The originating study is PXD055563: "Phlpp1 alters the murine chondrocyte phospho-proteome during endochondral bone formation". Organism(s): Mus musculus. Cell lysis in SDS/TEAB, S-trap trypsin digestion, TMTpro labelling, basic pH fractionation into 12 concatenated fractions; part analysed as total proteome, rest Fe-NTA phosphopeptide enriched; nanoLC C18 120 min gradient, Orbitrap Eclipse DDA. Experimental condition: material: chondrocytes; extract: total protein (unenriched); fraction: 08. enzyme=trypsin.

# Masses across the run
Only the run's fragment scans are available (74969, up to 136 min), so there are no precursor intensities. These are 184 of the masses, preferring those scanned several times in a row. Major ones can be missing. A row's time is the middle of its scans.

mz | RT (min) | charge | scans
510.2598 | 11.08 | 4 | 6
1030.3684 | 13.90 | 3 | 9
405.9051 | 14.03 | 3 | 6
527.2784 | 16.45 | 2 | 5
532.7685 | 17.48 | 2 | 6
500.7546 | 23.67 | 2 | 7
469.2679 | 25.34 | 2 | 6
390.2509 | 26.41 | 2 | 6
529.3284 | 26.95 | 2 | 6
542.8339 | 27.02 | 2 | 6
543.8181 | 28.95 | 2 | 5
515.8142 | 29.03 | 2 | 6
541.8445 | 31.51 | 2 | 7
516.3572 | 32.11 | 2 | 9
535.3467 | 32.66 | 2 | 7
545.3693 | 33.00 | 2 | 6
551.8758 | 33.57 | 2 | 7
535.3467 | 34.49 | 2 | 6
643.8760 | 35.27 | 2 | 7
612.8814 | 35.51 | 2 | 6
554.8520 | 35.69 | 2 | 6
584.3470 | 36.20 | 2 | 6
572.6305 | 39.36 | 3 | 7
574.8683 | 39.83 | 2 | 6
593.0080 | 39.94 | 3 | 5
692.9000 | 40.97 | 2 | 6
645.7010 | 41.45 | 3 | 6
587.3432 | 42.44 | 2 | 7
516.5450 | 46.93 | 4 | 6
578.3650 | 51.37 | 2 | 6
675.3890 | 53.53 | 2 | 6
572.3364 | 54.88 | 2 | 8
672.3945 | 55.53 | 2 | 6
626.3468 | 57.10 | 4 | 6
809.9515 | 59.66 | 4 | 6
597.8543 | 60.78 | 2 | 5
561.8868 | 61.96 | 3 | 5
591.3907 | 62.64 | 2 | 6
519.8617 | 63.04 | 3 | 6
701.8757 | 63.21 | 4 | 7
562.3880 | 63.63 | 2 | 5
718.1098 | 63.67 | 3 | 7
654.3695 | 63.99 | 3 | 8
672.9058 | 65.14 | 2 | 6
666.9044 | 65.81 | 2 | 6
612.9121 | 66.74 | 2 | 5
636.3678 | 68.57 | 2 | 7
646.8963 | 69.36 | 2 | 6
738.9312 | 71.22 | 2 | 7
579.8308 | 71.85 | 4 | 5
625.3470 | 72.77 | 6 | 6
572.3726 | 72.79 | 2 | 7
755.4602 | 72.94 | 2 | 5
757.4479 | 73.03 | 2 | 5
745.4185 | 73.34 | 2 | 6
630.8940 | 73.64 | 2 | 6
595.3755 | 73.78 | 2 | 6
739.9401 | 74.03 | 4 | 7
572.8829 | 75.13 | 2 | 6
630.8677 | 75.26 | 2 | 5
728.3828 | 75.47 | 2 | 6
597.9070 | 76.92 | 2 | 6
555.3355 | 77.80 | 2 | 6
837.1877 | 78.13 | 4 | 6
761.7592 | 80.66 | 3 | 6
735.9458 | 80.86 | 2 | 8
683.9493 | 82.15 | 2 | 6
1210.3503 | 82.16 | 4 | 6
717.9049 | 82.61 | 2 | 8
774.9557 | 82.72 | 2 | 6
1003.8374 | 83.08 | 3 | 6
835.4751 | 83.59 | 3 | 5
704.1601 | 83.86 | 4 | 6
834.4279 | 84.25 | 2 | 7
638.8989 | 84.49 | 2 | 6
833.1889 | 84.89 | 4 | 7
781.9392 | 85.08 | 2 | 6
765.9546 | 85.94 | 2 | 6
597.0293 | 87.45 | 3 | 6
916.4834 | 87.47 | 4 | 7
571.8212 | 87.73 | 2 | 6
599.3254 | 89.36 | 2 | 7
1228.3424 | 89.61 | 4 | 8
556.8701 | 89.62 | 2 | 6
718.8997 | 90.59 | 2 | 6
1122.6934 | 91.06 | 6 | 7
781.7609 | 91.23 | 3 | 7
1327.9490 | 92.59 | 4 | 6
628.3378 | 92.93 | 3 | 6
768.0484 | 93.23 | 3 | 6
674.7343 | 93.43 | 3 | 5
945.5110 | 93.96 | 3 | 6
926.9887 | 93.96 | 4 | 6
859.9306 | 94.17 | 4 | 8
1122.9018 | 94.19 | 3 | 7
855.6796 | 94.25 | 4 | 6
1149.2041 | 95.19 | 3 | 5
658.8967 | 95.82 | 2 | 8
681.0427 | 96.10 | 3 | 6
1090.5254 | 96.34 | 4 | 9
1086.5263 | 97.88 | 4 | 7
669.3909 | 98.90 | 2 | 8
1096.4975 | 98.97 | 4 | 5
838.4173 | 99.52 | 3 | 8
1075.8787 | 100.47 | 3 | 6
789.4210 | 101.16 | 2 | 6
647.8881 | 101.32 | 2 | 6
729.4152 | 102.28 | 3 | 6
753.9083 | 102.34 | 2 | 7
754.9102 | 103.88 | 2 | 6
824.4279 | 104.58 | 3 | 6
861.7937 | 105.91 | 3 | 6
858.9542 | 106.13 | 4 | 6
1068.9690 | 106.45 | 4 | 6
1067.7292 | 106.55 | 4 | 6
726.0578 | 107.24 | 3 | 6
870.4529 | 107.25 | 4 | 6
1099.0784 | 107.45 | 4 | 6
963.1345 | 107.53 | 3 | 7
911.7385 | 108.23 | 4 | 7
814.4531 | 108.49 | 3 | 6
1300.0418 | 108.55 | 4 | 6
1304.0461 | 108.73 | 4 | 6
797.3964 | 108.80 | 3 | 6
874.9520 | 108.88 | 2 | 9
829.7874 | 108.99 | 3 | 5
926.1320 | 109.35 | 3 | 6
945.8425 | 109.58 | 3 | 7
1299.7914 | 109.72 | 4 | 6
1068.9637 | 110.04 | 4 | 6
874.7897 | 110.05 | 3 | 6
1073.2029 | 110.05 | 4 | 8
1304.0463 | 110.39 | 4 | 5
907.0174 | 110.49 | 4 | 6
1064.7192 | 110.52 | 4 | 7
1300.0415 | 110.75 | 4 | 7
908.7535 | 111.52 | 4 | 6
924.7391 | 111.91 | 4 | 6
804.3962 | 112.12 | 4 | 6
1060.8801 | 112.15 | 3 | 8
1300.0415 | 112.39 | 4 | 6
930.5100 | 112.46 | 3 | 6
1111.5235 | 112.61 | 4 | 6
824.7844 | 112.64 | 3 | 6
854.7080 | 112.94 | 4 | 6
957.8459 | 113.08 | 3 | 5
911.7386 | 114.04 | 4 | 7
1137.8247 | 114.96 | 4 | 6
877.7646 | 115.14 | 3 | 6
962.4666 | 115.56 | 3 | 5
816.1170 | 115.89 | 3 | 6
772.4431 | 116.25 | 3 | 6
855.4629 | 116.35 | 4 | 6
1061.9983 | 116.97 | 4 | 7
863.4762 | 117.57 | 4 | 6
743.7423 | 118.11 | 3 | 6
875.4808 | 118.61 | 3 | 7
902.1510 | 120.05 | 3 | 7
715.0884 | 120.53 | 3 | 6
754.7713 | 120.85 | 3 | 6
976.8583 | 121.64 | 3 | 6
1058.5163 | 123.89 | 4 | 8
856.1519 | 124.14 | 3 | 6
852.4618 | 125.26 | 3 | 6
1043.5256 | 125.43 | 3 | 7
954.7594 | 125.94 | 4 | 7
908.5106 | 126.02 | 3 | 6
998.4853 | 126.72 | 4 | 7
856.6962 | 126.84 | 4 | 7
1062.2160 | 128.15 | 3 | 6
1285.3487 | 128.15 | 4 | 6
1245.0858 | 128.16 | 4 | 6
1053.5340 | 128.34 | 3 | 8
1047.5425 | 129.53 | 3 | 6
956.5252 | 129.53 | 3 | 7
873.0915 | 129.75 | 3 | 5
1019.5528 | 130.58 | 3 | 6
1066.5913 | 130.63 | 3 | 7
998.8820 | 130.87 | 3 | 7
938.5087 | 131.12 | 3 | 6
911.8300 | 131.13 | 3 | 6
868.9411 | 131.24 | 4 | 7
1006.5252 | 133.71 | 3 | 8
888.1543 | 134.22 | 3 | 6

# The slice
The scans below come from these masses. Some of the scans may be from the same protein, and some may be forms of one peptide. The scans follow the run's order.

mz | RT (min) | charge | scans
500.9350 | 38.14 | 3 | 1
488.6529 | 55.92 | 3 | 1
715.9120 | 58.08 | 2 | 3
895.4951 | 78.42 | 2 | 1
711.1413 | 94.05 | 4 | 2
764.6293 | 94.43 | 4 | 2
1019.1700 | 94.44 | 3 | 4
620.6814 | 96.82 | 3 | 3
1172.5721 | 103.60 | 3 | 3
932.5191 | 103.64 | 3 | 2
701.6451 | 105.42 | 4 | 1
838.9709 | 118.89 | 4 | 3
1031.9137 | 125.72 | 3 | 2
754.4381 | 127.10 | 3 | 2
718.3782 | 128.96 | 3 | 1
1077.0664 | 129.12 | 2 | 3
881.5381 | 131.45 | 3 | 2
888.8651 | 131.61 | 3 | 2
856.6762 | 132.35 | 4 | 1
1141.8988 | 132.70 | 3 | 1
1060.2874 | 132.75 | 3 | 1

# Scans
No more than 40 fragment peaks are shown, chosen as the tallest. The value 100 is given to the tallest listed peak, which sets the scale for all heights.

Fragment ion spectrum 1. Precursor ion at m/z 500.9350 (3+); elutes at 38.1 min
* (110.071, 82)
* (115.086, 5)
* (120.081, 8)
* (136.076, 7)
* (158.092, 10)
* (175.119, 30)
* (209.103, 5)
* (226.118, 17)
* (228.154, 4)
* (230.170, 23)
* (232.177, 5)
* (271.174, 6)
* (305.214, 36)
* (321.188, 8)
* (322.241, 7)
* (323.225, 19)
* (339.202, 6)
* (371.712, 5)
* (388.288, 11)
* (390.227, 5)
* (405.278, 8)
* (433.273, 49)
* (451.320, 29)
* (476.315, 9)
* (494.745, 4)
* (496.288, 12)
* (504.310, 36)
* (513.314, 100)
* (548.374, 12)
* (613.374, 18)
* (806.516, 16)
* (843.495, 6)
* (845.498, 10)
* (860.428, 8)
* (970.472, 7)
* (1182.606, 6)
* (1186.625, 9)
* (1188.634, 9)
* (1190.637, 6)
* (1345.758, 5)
Candidate: [TMTpro]-QAHTMDPQLR
Match confidence: 0.99
Source protein: Fatty acid synthase (Fasn, P19096)
Fragment assignments: y1+ at 175.119, y4+ at 513.314, y7+ at 860.428, b1+ at 433.273, b2+ at 504.310, b3++ at 321.188, b4++ at 371.712, b6++ at 494.745, y1-NH3+ at 158.092, y2-NH3+ at 271.174, y4-NH3+ at 496.288, b6-H2O+ at 970.472, a1+ at 405.278, a2+ at 476.315, a3+ at 613.374, int(AH) at 209.103, int(PQ) at 226.118, int(PQL) at 339.202, immonium H at 110.071, intact tag at 305.214

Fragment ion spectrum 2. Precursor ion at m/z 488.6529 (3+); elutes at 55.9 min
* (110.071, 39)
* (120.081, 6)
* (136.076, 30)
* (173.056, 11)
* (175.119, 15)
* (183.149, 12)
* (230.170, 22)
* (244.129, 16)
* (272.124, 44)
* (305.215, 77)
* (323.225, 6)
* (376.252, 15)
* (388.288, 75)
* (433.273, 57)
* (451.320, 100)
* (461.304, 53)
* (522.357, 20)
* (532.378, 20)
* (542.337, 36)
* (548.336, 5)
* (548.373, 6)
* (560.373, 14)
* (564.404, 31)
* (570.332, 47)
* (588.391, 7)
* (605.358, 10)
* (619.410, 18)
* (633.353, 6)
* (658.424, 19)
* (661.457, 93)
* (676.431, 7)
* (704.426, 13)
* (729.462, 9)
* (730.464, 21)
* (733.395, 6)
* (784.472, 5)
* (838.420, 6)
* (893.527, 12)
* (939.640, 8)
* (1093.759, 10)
Candidate: DGVVK[TMTpro]PLK[TMTpro]
Match confidence: 0.99
Source protein: Fatty acid synthase (Fasn, P19096)
Fragment assignments: y1+ at 451.320, y2+ at 564.404, y3+ at 661.457, y4+ at 1093.759, b2+ at 173.056, b3+ at 272.124, a3+ at 244.129, intact tag at 305.215

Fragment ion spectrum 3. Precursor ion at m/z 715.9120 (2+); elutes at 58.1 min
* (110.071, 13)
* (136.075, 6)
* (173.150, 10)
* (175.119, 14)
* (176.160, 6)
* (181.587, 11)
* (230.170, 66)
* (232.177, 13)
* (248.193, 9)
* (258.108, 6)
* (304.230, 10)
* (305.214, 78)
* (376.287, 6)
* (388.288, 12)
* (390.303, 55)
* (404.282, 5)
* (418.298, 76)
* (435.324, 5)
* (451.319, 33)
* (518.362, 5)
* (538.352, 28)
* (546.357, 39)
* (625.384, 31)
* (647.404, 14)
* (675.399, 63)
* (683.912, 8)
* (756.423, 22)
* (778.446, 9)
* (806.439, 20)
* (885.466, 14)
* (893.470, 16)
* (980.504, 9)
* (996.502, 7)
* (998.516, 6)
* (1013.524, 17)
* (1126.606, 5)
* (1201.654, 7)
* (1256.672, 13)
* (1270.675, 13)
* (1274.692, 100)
Candidate: [TMTpro]-LQEMSSK[TMTpro]
Match confidence: 0.99
Source protein: Fatty acid synthase (Fasn, P19096)
Fragment assignments: y1+ at 451.319, y2+ at 538.352, y3+ at 625.384, y4+ at 756.423, y5+ at 885.466, y6+ at 1013.524, b1+ at 418.298, b2+ at 546.357, b3+ at 675.399, b4+ at 806.439, b5+ at 893.470, b6+ at 980.504, y6-NH3+ at 996.502, a1+ at 390.303, a2+ at 518.362, a3+ at 647.404, a4+ at 778.446, int(QE) at 258.108, intact tag at 305.214

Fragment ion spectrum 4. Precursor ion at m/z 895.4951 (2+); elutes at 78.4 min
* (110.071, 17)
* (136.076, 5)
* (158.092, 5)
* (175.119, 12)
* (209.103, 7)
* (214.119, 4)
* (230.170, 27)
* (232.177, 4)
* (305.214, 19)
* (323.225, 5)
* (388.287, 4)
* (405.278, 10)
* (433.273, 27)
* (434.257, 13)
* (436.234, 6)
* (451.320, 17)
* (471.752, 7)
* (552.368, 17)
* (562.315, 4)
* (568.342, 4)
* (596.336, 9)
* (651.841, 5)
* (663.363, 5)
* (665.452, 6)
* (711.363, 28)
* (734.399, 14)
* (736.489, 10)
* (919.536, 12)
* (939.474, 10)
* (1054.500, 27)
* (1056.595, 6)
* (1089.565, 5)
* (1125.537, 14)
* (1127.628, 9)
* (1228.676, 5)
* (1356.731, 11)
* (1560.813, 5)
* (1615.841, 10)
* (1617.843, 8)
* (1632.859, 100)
Candidate: [TMTpro]-EQTAHAFVNVLTR
Match confidence: 0.99
Source protein: Fatty acid synthase (Fasn, P19096)
Fragment assignments: y1+ at 175.119, y8+ at 919.536, y9+ at 1056.595, y10+ at 1127.628, y11+ at 1228.676, y12+ at 1356.731, b1+ at 434.257, b2+ at 562.315, b3+ at 663.363, b4+ at 734.399, b6++ at 471.752, b7+ at 1089.565, b9++ at 651.841, y1-NH3+ at 158.092, immonium H at 110.071, intact tag at 305.214

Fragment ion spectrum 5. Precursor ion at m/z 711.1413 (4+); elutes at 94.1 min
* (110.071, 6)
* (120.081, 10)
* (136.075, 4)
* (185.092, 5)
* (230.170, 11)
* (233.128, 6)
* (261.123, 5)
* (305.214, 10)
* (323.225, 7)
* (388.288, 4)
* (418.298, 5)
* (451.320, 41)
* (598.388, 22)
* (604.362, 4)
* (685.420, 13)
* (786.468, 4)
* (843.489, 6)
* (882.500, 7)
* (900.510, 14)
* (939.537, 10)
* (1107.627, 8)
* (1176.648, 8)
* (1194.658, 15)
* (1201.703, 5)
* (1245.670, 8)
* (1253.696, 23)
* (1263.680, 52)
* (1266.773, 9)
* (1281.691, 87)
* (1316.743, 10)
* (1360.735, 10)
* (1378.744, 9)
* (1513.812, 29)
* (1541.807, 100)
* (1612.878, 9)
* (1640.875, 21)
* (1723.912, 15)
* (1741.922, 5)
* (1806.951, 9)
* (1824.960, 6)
Candidate: [TMTpro]-FRPSFPASSPYVTTVGGTSFK[TMTpro]
Match confidence: 0.99
Source protein: Tripeptidyl-peptidase 1 (Tpp1, O89023)
Fragment assignments: y1+ at 451.320, y2+ at 598.388, y3+ at 685.420, y4+ at 786.468, y5+ at 843.489, y6+ at 900.510, b5+ at 939.537, b7+ at 1107.627, b8+ at 1194.658, b9+ at 1281.691, b10+ at 1378.744, b11+ at 1541.807, b12+ at 1640.875, b13+ at 1741.922, y6-H2O+ at 882.500, b8-H2O+ at 1176.648, b9-H2O+ at 1263.680, b10-H2O+ at 1360.735, b13-H2O+ at 1723.912, b14-H2O+ at 1824.960, a9+ at 1253.696, a11+ at 1513.812, a12+ at 1612.878, int(PS) at 185.092, int(PY-CO) at 233.128, int(PY) at 261.123, immonium F at 120.081, immonium Y at 136.075, intact tag at 305.214

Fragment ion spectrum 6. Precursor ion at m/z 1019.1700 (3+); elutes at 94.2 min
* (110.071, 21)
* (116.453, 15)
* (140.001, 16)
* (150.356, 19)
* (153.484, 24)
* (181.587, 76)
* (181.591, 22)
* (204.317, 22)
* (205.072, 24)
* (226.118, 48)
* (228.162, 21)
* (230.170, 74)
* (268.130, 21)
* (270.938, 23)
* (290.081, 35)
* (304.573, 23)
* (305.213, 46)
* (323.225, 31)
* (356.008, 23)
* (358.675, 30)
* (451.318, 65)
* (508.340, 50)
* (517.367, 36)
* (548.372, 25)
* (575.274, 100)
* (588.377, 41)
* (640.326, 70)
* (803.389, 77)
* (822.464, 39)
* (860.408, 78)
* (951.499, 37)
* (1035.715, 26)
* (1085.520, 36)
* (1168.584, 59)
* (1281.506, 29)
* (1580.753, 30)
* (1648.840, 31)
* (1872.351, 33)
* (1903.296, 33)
Candidate: [TMTpro]-GYDYGPQFQGIC[Carbamidomethyl]EATLEGEQGK[TMTpro]
Match confidence: 0.90
Source protein: Fatty acid synthase (Fasn, P19096)
Fragment assignments: y1+ at 451.318, y2+ at 508.340, y5+ at 822.464, y6+ at 951.499, b3+ at 640.326, b4+ at 803.389, b5+ at 860.408, b7+ at 1085.520, intact tag at 305.213

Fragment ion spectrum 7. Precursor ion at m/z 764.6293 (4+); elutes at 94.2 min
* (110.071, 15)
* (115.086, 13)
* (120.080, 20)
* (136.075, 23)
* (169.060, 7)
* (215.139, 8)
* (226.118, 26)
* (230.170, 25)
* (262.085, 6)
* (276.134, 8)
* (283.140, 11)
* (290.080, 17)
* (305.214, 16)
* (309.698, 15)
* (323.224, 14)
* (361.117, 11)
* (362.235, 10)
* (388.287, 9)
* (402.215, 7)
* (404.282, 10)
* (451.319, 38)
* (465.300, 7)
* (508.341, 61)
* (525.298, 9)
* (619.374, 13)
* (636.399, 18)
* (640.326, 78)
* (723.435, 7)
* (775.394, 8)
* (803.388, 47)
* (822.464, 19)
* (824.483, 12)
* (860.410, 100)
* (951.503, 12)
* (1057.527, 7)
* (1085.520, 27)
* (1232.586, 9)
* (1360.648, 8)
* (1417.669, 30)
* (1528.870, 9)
Same neutral mass as scan 6, at another charge and at about the same time. Recurring here: that scan's b3+, b4+, b5+, b7+, y1+, y2+, y5+ and y6+.
Candidate: [TMTpro]-GYDYGPQFQGIC[Carbamidomethyl]EATLEGEQGK[TMTpro]
Match confidence: 0.99
Source protein: Fatty acid synthase (Fasn, P19096)
Fragment assignments: y1+ at 451.319, y2+ at 508.341, y3+ at 636.399, y5+ at 822.464, y6+ at 951.503, b1+ at 362.235, b2+ at 525.298, b3+ at 640.326, b4+ at 803.388, b5+ at 860.410, b7+ at 1085.520, b8+ at 1232.586, b9+ at 1360.648, b10+ at 1417.669, y3-NH3+ at 619.374, a4+ at 775.394, a7+ at 1057.527, int(TL) at 215.139, int(PQ) at 226.118, int(C[Carbamidomethyl]E-CO) at 262.085, int(QF) at 276.134, int(GPQ) at 283.140, int(C[Carbamidomethyl]E) at 290.080, int(C[Carbamidomethyl]EA) at 361.117, immonium F at 120.080, immonium Y at 136.075, intact tag at 305.214

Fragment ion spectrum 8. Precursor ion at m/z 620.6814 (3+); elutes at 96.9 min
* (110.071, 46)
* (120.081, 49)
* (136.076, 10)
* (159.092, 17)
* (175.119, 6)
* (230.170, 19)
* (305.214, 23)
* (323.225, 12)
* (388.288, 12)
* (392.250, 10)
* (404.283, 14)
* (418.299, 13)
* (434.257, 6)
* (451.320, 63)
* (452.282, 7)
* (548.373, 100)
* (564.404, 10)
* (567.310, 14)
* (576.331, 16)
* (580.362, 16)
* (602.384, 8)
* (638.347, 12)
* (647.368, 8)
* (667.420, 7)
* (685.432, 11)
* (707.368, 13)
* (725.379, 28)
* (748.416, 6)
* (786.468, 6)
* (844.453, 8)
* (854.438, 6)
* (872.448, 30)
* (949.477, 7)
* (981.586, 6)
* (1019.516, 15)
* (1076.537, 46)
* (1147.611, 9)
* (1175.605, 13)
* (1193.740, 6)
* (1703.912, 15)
Candidate: [TMTpro]-FDASFFGVHPK[TMTpro]
Match confidence: 0.99
Source protein: Fatty acid synthase (Fasn, P19096)
Fragment assignments: y1+ at 451.320, y2+ at 548.373, y3+ at 685.432, y9++ at 647.368, b1+ at 452.282, b2+ at 567.310, b3+ at 638.347, b4+ at 725.379, b5+ at 872.448, b6+ at 1019.516, b7+ at 1076.537, b8+ at 1175.605, y3-H2O+ at 667.420, b4-H2O+ at 707.368, b5-H2O+ at 854.438, a5+ at 844.453, a8+ at 1147.611, immonium H at 110.071, immonium F at 120.081, intact tag at 305.214

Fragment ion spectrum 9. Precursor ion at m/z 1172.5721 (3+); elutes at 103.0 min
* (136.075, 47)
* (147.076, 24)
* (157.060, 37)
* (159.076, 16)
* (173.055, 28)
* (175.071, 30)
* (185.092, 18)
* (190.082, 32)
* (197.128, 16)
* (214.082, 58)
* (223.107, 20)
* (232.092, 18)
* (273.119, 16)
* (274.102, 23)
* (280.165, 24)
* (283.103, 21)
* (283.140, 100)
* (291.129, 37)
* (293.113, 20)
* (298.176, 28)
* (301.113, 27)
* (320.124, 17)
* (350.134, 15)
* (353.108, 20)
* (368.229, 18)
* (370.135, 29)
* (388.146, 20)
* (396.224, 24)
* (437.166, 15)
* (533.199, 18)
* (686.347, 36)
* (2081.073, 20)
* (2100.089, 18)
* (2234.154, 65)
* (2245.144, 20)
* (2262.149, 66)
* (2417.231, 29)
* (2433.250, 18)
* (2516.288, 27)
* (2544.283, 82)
Candidate: no confident match

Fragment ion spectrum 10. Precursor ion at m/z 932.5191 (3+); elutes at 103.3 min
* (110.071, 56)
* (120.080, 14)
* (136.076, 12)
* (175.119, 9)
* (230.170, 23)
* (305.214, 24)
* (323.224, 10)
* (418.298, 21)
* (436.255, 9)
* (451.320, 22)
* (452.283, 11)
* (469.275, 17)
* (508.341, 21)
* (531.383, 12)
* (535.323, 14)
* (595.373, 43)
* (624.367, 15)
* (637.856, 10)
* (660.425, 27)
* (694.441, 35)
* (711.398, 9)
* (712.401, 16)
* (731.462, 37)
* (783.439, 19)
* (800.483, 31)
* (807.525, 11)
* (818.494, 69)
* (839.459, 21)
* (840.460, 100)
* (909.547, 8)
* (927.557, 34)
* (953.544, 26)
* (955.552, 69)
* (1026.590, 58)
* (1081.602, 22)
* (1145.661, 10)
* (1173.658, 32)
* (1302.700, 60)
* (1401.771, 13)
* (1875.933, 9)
Candidate: [TMTpro]-LLEASHAFEVSDTGNLIVSGK[TMTpro]
Match confidence: 0.99
Source protein: Fatty acid synthase (Fasn, P19096)
Fragment assignments: y1+ at 451.320, y2+ at 508.341, y3+ at 595.373, y4+ at 694.441, y5+ at 807.525, b1+ at 418.298, b2+ at 531.383, b3+ at 660.425, b4+ at 731.462, b5+ at 818.494, b6+ at 955.552, b7+ at 1026.590, b8+ at 1173.658, b9+ at 1302.700, b10+ at 1401.771, b15+ at 1875.933, b5-H2O+ at 800.483, b6-H2O++ at 469.275, a6+ at 927.557, a8+ at 1145.661, immonium H at 110.071, immonium F at 120.080, intact tag at 305.214

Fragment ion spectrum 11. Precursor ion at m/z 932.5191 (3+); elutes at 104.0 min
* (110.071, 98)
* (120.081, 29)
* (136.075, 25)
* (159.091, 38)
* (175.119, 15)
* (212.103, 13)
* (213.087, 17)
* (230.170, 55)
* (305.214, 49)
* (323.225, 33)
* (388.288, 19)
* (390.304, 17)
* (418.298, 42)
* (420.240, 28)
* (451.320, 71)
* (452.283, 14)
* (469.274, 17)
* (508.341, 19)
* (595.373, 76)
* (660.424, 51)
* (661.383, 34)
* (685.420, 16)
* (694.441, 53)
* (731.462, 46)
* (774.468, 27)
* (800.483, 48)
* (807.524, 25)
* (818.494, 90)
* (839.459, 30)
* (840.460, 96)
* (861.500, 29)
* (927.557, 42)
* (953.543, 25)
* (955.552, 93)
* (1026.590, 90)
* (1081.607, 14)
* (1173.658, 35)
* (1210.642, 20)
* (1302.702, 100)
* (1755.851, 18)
Same precursor as scan 10. Recurring here: scan 10's b7+, b8+, b9+, y1+, y2+, y3+, y4+ and y5+.
Candidate: [TMTpro]-LLEASHAFEVSDTGNLIVSGK[TMTpro]
Match confidence: 0.99
Source protein: Fatty acid synthase (Fasn, P19096)
Fragment assignments: y1+ at 451.320, y2+ at 508.341, y3+ at 595.373, y4+ at 694.441, y5+ at 807.524, b1+ at 418.298, b3+ at 660.424, b4+ at 731.462, b5+ at 818.494, b6+ at 955.552, b7+ at 1026.590, b8+ at 1173.658, b9+ at 1302.702, b5-H2O+ at 800.483, b6-H2O++ at 469.274, a1+ at 390.304, a6+ at 927.557, immonium H at 110.071, immonium F at 120.081, intact tag at 305.214

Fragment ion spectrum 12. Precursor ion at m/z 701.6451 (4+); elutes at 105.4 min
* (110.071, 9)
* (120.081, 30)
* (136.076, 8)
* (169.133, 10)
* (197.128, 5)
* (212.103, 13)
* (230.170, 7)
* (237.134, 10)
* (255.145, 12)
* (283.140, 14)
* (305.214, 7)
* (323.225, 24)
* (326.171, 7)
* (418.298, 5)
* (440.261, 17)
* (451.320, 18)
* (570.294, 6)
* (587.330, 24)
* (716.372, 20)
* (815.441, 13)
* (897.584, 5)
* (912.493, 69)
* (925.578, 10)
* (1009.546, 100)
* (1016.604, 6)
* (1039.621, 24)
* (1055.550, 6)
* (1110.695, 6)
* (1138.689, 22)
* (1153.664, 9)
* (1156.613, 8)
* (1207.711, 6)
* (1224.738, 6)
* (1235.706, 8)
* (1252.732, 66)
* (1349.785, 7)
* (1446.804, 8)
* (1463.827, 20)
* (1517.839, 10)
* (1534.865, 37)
Candidate: [TMTpro]-VHLTGINVNPNALFPPVEFPAPR
Match confidence: 0.99
Source protein: Fatty acid synthase (Fasn, P19096)
Fragment assignments: y4+ at 440.261, y5+ at 587.330, y6+ at 716.372, y7+ at 815.441, y8+ at 912.493, y9+ at 1009.546, y10+ at 1156.613, b6+ at 925.578, b7+ at 1039.621, b8+ at 1138.689, b9+ at 1252.732, b10+ at 1349.785, b11+ at 1463.827, b12+ at 1534.865, y2-NH3+ at 255.145, b9-NH3+ at 1235.706, b11-NH3+ at 1446.804, b12-NH3+ at 1517.839, a6+ at 897.584, a8+ at 1110.695, a9+ at 1224.738, int(PV-CO) at 169.133, int(PV) at 197.128, int(NP) at 212.103, int(PNA) at 283.140, int(PVE) at 326.171, int(PPVEF) at 570.294, immonium H at 110.071, immonium F at 120.081, intact tag at 305.214

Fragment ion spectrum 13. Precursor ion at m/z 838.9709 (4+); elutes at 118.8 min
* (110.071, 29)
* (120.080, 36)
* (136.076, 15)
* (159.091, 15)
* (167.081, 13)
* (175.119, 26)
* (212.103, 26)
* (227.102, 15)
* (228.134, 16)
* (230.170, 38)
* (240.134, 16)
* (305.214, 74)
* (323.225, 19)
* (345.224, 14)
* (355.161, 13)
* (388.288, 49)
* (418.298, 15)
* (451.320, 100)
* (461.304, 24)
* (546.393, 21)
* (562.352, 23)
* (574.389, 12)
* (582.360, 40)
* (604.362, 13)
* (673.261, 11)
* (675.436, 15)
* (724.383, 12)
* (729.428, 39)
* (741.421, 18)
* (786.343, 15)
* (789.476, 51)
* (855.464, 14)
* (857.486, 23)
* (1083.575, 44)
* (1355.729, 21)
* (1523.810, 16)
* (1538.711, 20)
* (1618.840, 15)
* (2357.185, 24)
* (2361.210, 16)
Candidate: SGEC[Carbamidomethyl]PAALVGGINLLLK[TMTpro]PNTSVQFMK[TMTpro]
Match confidence: 0.90
Source protein: Fatty acid synthase (Fasn, P19096)
Fragment assignments: y1+ at 451.320, y2+ at 582.360, y3+ at 729.428, y4+ at 857.486, y9+ at 1355.729, b7+ at 673.261, b8+ at 786.343, int(GGI) at 228.134, int(PAA) at 240.134, immonium F at 120.080, intact tag at 305.214

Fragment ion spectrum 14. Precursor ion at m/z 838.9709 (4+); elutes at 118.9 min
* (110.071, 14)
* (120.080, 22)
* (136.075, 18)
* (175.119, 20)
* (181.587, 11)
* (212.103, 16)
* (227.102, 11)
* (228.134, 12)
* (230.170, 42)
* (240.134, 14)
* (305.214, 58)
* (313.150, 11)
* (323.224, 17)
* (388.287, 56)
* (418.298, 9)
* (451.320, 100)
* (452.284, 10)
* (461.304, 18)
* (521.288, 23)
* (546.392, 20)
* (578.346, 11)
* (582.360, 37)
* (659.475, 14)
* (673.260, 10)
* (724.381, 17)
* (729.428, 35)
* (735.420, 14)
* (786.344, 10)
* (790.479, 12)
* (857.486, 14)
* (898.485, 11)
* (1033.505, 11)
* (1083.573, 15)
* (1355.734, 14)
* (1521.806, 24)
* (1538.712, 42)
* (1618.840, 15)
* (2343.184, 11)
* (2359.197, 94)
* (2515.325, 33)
Same precursor as scan 13 and at about the same time. Recurring here: scan 13's b7+, b8+, y1+, y2+, y3+, y4+ and y9+.
Candidate: SGEC[Carbamidomethyl]PAALVGGINLLLK[TMTpro]PNTSVQFMK[TMTpro]
Match confidence: 0.90
Source protein: Fatty acid synthase (Fasn, P19096)
Fragment assignments: y1+ at 451.320, y2+ at 582.360, y3+ at 729.428, y4+ at 857.486, y9+ at 1355.734, b7+ at 673.260, b8+ at 786.344, int(GGI) at 228.134, int(PAA) at 240.134, int(PNT) at 313.150, int(PAALV) at 452.284, int(LLK[TMTpro]) at 659.475, immonium F at 120.080, intact tag at 305.214

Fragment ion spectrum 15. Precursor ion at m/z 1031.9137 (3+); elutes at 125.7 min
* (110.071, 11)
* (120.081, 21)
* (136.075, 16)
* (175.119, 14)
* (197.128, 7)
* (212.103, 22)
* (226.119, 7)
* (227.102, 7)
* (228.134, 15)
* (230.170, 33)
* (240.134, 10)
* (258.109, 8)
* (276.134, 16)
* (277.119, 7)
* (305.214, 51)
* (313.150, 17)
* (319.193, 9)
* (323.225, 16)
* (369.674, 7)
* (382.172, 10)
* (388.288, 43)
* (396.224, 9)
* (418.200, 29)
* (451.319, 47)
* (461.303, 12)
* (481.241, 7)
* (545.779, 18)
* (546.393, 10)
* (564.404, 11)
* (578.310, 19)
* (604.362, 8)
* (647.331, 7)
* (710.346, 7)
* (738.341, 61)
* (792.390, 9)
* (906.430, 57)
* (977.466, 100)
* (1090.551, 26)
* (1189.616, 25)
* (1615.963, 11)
Candidate: [TMTpro]-SGEC[Carbamidomethyl]PAALVGGINLLLK[TMTpro]PNTSVQF
Match confidence: 0.90
Source protein: Fatty acid synthase (Fasn, P19096)
Fragment assignments: y7+ at 792.390, b3+ at 578.310, b4+ at 738.341, b6+ at 906.430, b7+ at 977.466, b8+ at 1090.551, b9+ at 1189.616, y2-H2O+ at 276.134, y2-NH3+ at 277.119, a4+ at 710.346, int(GGI) at 228.134, int(PAA) at 240.134, int(PNT) at 313.150, immonium F at 120.081, intact tag at 305.214

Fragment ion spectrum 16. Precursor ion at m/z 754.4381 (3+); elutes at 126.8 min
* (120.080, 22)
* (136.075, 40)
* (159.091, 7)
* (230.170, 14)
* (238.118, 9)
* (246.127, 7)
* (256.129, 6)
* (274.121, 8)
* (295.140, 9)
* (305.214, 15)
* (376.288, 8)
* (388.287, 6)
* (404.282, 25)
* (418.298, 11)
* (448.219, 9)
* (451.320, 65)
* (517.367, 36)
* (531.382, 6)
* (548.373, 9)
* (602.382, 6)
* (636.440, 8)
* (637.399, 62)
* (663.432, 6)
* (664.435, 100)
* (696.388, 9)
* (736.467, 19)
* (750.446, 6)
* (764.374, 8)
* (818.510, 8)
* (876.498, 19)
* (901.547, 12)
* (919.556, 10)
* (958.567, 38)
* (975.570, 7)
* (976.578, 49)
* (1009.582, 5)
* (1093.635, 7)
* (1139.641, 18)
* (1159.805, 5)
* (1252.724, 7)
Candidate: [TMTpro]-VIFPGTGYLC[Carbamidomethyl]LVWK[TMTpro]
Match confidence: 0.99
Source protein: Fatty acid synthase (Fasn, P19096)
Fragment assignments: y1+ at 451.320, y2+ at 637.399, y3+ at 736.467, y5+ at 1009.582, b1+ at 404.282, b2+ at 517.367, b3+ at 664.435, b5+ at 818.510, b6+ at 919.556, b7+ at 976.578, b8+ at 1139.641, b9+ at 1252.724, b6-H2O+ at 901.547, b7-H2O+ at 958.567, a1+ at 376.288, a3+ at 636.440, int(PGT-H2O) at 238.118, int(LC[Carbamidomethyl]-CO) at 246.127, int(PGT) at 256.129, int(LC[Carbamidomethyl]) at 274.121, immonium F at 120.080, immonium Y at 136.075, immonium W at 159.091, intact tag at 305.214

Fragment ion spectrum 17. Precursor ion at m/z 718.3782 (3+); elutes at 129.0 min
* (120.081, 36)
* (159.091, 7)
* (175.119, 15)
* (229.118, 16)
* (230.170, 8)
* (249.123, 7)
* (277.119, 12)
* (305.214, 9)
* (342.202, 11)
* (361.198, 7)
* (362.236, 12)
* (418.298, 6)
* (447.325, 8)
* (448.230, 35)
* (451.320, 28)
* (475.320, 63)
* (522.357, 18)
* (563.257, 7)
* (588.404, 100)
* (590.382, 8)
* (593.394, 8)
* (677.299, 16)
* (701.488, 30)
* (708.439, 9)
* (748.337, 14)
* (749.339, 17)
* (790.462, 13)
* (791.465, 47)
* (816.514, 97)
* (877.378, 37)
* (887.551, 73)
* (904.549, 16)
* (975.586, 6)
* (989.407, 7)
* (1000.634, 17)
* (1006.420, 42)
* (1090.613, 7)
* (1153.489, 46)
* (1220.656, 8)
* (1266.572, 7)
Candidate: [TMTpro]-GILLDALFEEANDSWR
Match confidence: 0.99
Source protein: Fatty acid synthase (Fasn, P19096)
Fragment assignments: y1+ at 175.119, y2+ at 361.198, y3+ at 448.230, y4+ at 563.257, y5+ at 677.299, y6+ at 748.337, y7+ at 877.378, y8+ at 1006.420, y9+ at 1153.489, y10+ at 1266.572, b1+ at 362.236, b2+ at 475.320, b3+ at 588.404, b4+ at 701.488, b5+ at 816.514, b6+ at 887.551, b7+ at 1000.634, a2+ at 447.325, int(LD) at 229.118, int(FE-CO) at 249.123, int(FE) at 277.119, int(LLD) at 342.202, immonium F at 120.081, immonium W at 159.091, intact tag at 305.214

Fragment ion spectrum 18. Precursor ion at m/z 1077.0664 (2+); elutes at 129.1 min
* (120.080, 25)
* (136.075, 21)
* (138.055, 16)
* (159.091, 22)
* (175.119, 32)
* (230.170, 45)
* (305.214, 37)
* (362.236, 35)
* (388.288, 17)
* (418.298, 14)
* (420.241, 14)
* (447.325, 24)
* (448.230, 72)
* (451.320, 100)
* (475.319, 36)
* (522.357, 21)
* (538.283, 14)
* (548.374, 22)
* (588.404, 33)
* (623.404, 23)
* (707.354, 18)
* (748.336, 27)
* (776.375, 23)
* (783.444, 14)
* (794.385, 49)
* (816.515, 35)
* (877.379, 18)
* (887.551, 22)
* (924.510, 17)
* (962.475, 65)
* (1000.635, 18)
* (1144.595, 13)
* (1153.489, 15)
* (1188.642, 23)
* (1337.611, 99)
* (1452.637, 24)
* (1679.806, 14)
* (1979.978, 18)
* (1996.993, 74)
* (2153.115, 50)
Same neutral mass as scan 17, at another charge and at about the same time. Shared peaks include scan 17's b5+, b6+, b7+, y1+, y3+, y6+, y7+ and y9+.
Candidate: [TMTpro]-GILLDALFEEANDSWR
Match confidence: 0.99
Source protein: Fatty acid synthase (Fasn, P19096)
Fragment assignments: y1+ at 175.119, y3+ at 448.230, y6+ at 748.336, y7+ at 877.379, y9+ at 1153.489, y11+ at 1337.611, y12+ at 1452.637, b1+ at 362.236, b2+ at 475.319, b3+ at 588.404, b5+ at 816.515, b6+ at 887.551, b7+ at 1000.635, a2+ at 447.325, parent+ at 2153.115, immonium F at 120.080, immonium W at 159.091, intact tag at 305.214

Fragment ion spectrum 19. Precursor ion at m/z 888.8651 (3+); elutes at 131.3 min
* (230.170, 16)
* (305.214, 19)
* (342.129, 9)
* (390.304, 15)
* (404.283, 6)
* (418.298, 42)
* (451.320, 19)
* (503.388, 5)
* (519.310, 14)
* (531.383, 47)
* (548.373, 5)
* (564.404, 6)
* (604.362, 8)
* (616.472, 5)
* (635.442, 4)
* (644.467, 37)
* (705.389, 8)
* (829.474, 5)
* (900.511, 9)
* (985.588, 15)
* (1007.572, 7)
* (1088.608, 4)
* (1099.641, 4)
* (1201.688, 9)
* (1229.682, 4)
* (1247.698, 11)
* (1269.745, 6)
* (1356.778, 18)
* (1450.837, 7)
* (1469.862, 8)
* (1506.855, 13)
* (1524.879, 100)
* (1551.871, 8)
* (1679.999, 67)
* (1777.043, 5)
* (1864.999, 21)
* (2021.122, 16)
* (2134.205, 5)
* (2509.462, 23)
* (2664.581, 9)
Candidate: none found

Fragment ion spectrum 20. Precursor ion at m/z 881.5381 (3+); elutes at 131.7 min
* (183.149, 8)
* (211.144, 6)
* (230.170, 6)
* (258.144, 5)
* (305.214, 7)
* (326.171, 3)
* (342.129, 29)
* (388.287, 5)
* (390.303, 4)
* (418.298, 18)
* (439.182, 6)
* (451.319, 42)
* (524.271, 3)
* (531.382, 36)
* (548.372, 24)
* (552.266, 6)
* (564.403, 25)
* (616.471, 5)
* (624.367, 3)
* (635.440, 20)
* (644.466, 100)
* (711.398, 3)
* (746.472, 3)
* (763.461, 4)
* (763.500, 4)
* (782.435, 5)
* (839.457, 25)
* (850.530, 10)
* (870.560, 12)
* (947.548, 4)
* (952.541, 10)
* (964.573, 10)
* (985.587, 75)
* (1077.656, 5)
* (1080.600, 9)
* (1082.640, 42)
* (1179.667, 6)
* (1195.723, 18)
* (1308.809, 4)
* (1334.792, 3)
Candidate: [TMTpro]-LLLPEDPLISGLLNSQALK[TMTpro]
Match confidence: 0.99
Source protein: Fatty acid synthase (Fasn, P19096)
Fragment assignments: y1+ at 451.319, y2+ at 564.403, y3+ at 635.440, y4+ at 763.500, y5+ at 850.530, y6+ at 964.573, y7+ at 1077.656, y10+ at 1334.792, b1+ at 418.298, b2+ at 531.382, b3+ at 644.466, b5+ at 870.560, b6+ at 985.587, b7+ at 1082.640, b8+ at 1195.723, b9+ at 1308.809, y4-NH3+ at 746.472, y6-NH3+ at 947.548, a1+ at 390.303, a3+ at 616.471, int(LP-CO) at 183.149, int(LP) at 211.144, int(ISG) at 258.144, int(DPL) at 326.171, int(PED) at 342.129, int(PEDP) at 439.182, int(PEDPL) at 552.266, intact tag at 305.214

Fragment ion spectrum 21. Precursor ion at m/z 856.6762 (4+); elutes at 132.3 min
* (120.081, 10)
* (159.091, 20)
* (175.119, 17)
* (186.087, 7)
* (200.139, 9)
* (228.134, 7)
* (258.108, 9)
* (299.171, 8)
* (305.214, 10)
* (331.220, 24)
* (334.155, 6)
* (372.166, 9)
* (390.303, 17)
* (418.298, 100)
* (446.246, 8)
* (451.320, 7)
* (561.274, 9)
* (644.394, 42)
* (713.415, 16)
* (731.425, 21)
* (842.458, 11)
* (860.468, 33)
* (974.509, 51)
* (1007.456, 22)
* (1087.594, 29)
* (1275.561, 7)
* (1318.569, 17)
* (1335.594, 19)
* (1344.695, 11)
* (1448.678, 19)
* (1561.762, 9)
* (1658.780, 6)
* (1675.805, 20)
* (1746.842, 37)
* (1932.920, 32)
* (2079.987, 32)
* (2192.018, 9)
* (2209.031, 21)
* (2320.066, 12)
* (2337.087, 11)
Candidate: [TMTpro]-LPESENLQEFWANLIGGVDMVTDDDRR
Match confidence: 0.99
Source protein: Fatty acid synthase (Fasn, P19096)
Fragment assignments: y1+ at 175.119, y2+ at 331.220, y3+ at 446.246, y4+ at 561.274, y8+ at 1007.456, y12+ at 1335.594, y13+ at 1448.678, y14+ at 1561.762, y15+ at 1675.805, y16+ at 1746.842, y17+ at 1932.920, y18+ at 2079.987, y19+ at 2209.031, y20+ at 2337.087, b1+ at 418.298, b3+ at 644.394, b4+ at 731.425, b5+ at 860.468, b6+ at 974.509, b7+ at 1087.594, b9+ at 1344.695, y12-NH3+ at 1318.569, y15-NH3+ at 1658.780, y19-NH3+ at 2192.018, y20-NH3+ at 2320.066, b4-H2O+ at 713.415, b5-H2O+ at 842.458, a1+ at 390.303, int(AN) at 186.087, int(NL-CO) at 200.139, int(NL) at 228.134, int(QE) at 258.108, int(ANL) at 299.171, int(FW) at 334.155, int(WAN) at 372.166, immonium F at 120.081, immonium W at 159.091, intact tag at 305.214

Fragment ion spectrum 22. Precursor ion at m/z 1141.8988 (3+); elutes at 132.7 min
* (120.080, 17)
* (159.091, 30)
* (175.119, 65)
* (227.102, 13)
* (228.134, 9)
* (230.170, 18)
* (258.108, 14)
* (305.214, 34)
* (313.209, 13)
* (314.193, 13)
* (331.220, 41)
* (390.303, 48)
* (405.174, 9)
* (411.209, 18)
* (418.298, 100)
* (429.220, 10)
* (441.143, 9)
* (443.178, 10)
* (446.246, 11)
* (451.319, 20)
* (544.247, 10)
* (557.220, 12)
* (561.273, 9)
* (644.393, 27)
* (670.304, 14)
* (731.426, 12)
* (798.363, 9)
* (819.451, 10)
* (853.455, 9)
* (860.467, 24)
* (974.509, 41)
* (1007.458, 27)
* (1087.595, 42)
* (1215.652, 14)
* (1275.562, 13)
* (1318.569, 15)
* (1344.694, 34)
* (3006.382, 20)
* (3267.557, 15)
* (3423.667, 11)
The same neutral mass as scan 21, in a different charge state and at about the same time. Shared peaks include scan 21's b6+, b7+, b9+, y1+, y2+, y3+, y4+ and y8+.
Candidate: [TMTpro]-LPESENLQEFWANLIGGVDMVTDDDRR
Match confidence: 0.99
Source protein: Fatty acid synthase (Fasn, P19096)
Fragment assignments: y1+ at 175.119, y2+ at 331.220, y3+ at 446.246, y4+ at 561.273, y8+ at 1007.458, y26+ at 3006.382, b1+ at 418.298, b3+ at 644.393, b4+ at 731.426, b5+ at 860.467, b6+ at 974.509, b7+ at 1087.595, b8+ at 1215.652, b9+ at 1344.694, y2-H2O+ at 313.209, y2-NH3+ at 314.193, y3-NH3+ at 429.220, y4-NH3+ at 544.247, y12-NH3+ at 1318.569, a1+ at 390.303, parent+ at 3423.667, int(PE) at 227.102, int(NL) at 228.134, int(QE) at 258.108, int(QEF) at 405.174, int(PESE) at 443.178, int(PESEN) at 557.220, int(PESENL) at 670.304, immonium F at 120.080, immonium W at 159.091, intact tag at 305.214

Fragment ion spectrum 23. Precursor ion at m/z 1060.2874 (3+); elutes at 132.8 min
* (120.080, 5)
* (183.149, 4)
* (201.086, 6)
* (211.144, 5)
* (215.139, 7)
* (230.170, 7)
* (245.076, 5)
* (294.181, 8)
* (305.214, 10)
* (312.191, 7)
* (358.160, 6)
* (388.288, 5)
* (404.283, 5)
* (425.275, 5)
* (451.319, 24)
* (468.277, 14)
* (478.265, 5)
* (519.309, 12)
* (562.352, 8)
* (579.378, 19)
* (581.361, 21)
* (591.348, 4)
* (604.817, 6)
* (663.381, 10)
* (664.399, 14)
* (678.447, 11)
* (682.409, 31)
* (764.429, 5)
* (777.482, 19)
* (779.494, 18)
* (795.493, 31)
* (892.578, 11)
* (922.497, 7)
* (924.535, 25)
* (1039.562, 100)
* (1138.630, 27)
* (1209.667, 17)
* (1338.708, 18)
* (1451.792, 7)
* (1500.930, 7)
Candidate: [TMTpro]-YLTLEDVAELVQPSPLTLLTVQK[TMTpro]
Match confidence: 0.99
Source protein: Tripeptidyl-peptidase 1 (Tpp1, O89023)
Fragment assignments: y1+ at 451.319, y2+ at 579.378, y3+ at 678.447, y4+ at 779.494, y5+ at 892.578, y11+ at 1500.930, b1+ at 468.277, b2+ at 581.361, b3+ at 682.409, b4+ at 795.493, b5+ at 924.535, b6+ at 1039.562, b7+ at 1138.630, b8+ at 1209.667, b9+ at 1338.708, b10+ at 1451.792, y2-NH3+ at 562.352, b3-H2O+ at 664.399, b4-H2O+ at 777.482, int(PL-CO) at 183.149, int(AE) at 201.086, int(PL) at 211.144, int(LT) at 215.139, int(ED) at 245.076, int(PLT-H2O) at 294.181, int(PLT) at 312.191, int(LED) at 358.160, int(PLTL) at 425.275, intact tag at 305.214

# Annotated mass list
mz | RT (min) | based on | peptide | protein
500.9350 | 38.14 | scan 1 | [TMTpro]-QAHTMDPQLR | Fasn
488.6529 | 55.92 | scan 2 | DGVVK[TMTpro]PLK[TMTpro] | Fasn
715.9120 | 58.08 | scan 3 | [TMTpro]-LQEMSSK[TMTpro] | Fasn
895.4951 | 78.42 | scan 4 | [TMTpro]-EQTAHAFVNVLTR | Fasn
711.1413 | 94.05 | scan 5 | [TMTpro]-FRPSFPASSPYVTTVGGTSFK[TMTpro] | Tpp1
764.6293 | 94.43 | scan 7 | [TMTpro]-GYDYGPQFQGIC[Carbamidomethyl]EATLEGEQGK[TMTpro] | Fasn
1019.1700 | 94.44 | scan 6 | [TMTpro]-GYDYGPQFQGIC[Carbamidomethyl]EATLEGEQGK[TMTpro] | Fasn
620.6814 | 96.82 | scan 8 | [TMTpro]-FDASFFGVHPK[TMTpro] | Fasn
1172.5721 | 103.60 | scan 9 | unassigned | -
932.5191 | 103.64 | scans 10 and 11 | [TMTpro]-LLEASHAFEVSDTGNLIVSGK[TMTpro] | Fasn
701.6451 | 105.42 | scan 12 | [TMTpro]-VHLTGINVNPNALFPPVEFPAPR | Fasn
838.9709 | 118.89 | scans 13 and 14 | SGEC[Carbamidomethyl]PAALVGGINLLLK[TMTpro]PNTSVQFMK[TMTpro] | Fasn
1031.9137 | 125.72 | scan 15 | [TMTpro]-SGEC[Carbamidomethyl]PAALVGGINLLLK[TMTpro]PNTSVQF | Fasn
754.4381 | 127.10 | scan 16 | [TMTpro]-VIFPGTGYLC[Carbamidomethyl]LVWK[TMTpro] | Fasn
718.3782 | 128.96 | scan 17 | [TMTpro]-GILLDALFEEANDSWR | Fasn
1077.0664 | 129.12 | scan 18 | [TMTpro]-GILLDALFEEANDSWR | Fasn
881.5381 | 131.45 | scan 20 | [TMTpro]-LLLPEDPLISGLLNSQALK[TMTpro] | Fasn
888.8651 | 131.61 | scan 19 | unassigned | -
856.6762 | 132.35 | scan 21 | [TMTpro]-LPESENLQEFWANLIGGVDMVTDDDRR | Fasn
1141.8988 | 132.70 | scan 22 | [TMTpro]-LPESENLQEFWANLIGGVDMVTDDDRR | Fasn
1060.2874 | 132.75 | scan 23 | [TMTpro]-YLTLEDVAELVQPSPLTLLTVQK[TMTpro] | Tpp1

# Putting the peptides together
- Scans 1, 2, 3, 4, 6, 7, 8, 10, 11, 12, 13, 14, 15, 16, 17, 18, 20, 21 and 22: 14 peptides of Fatty acid synthase (Fasn, P19096). These scans cover residues 13-39, 60-80, 177-202, 803-825, 884-897, 937-957, 999-1020, 1202-1220, 1519-1531, 1786-1801, 1813-1820 and 2181-2187 of its 2504 residues.
- Scans 5 and 23: 2 peptides of Tripeptidyl-peptidase 1 (Tpp1, O89023). These scans cover residues 79-101 and 373-393 of its 562 residues.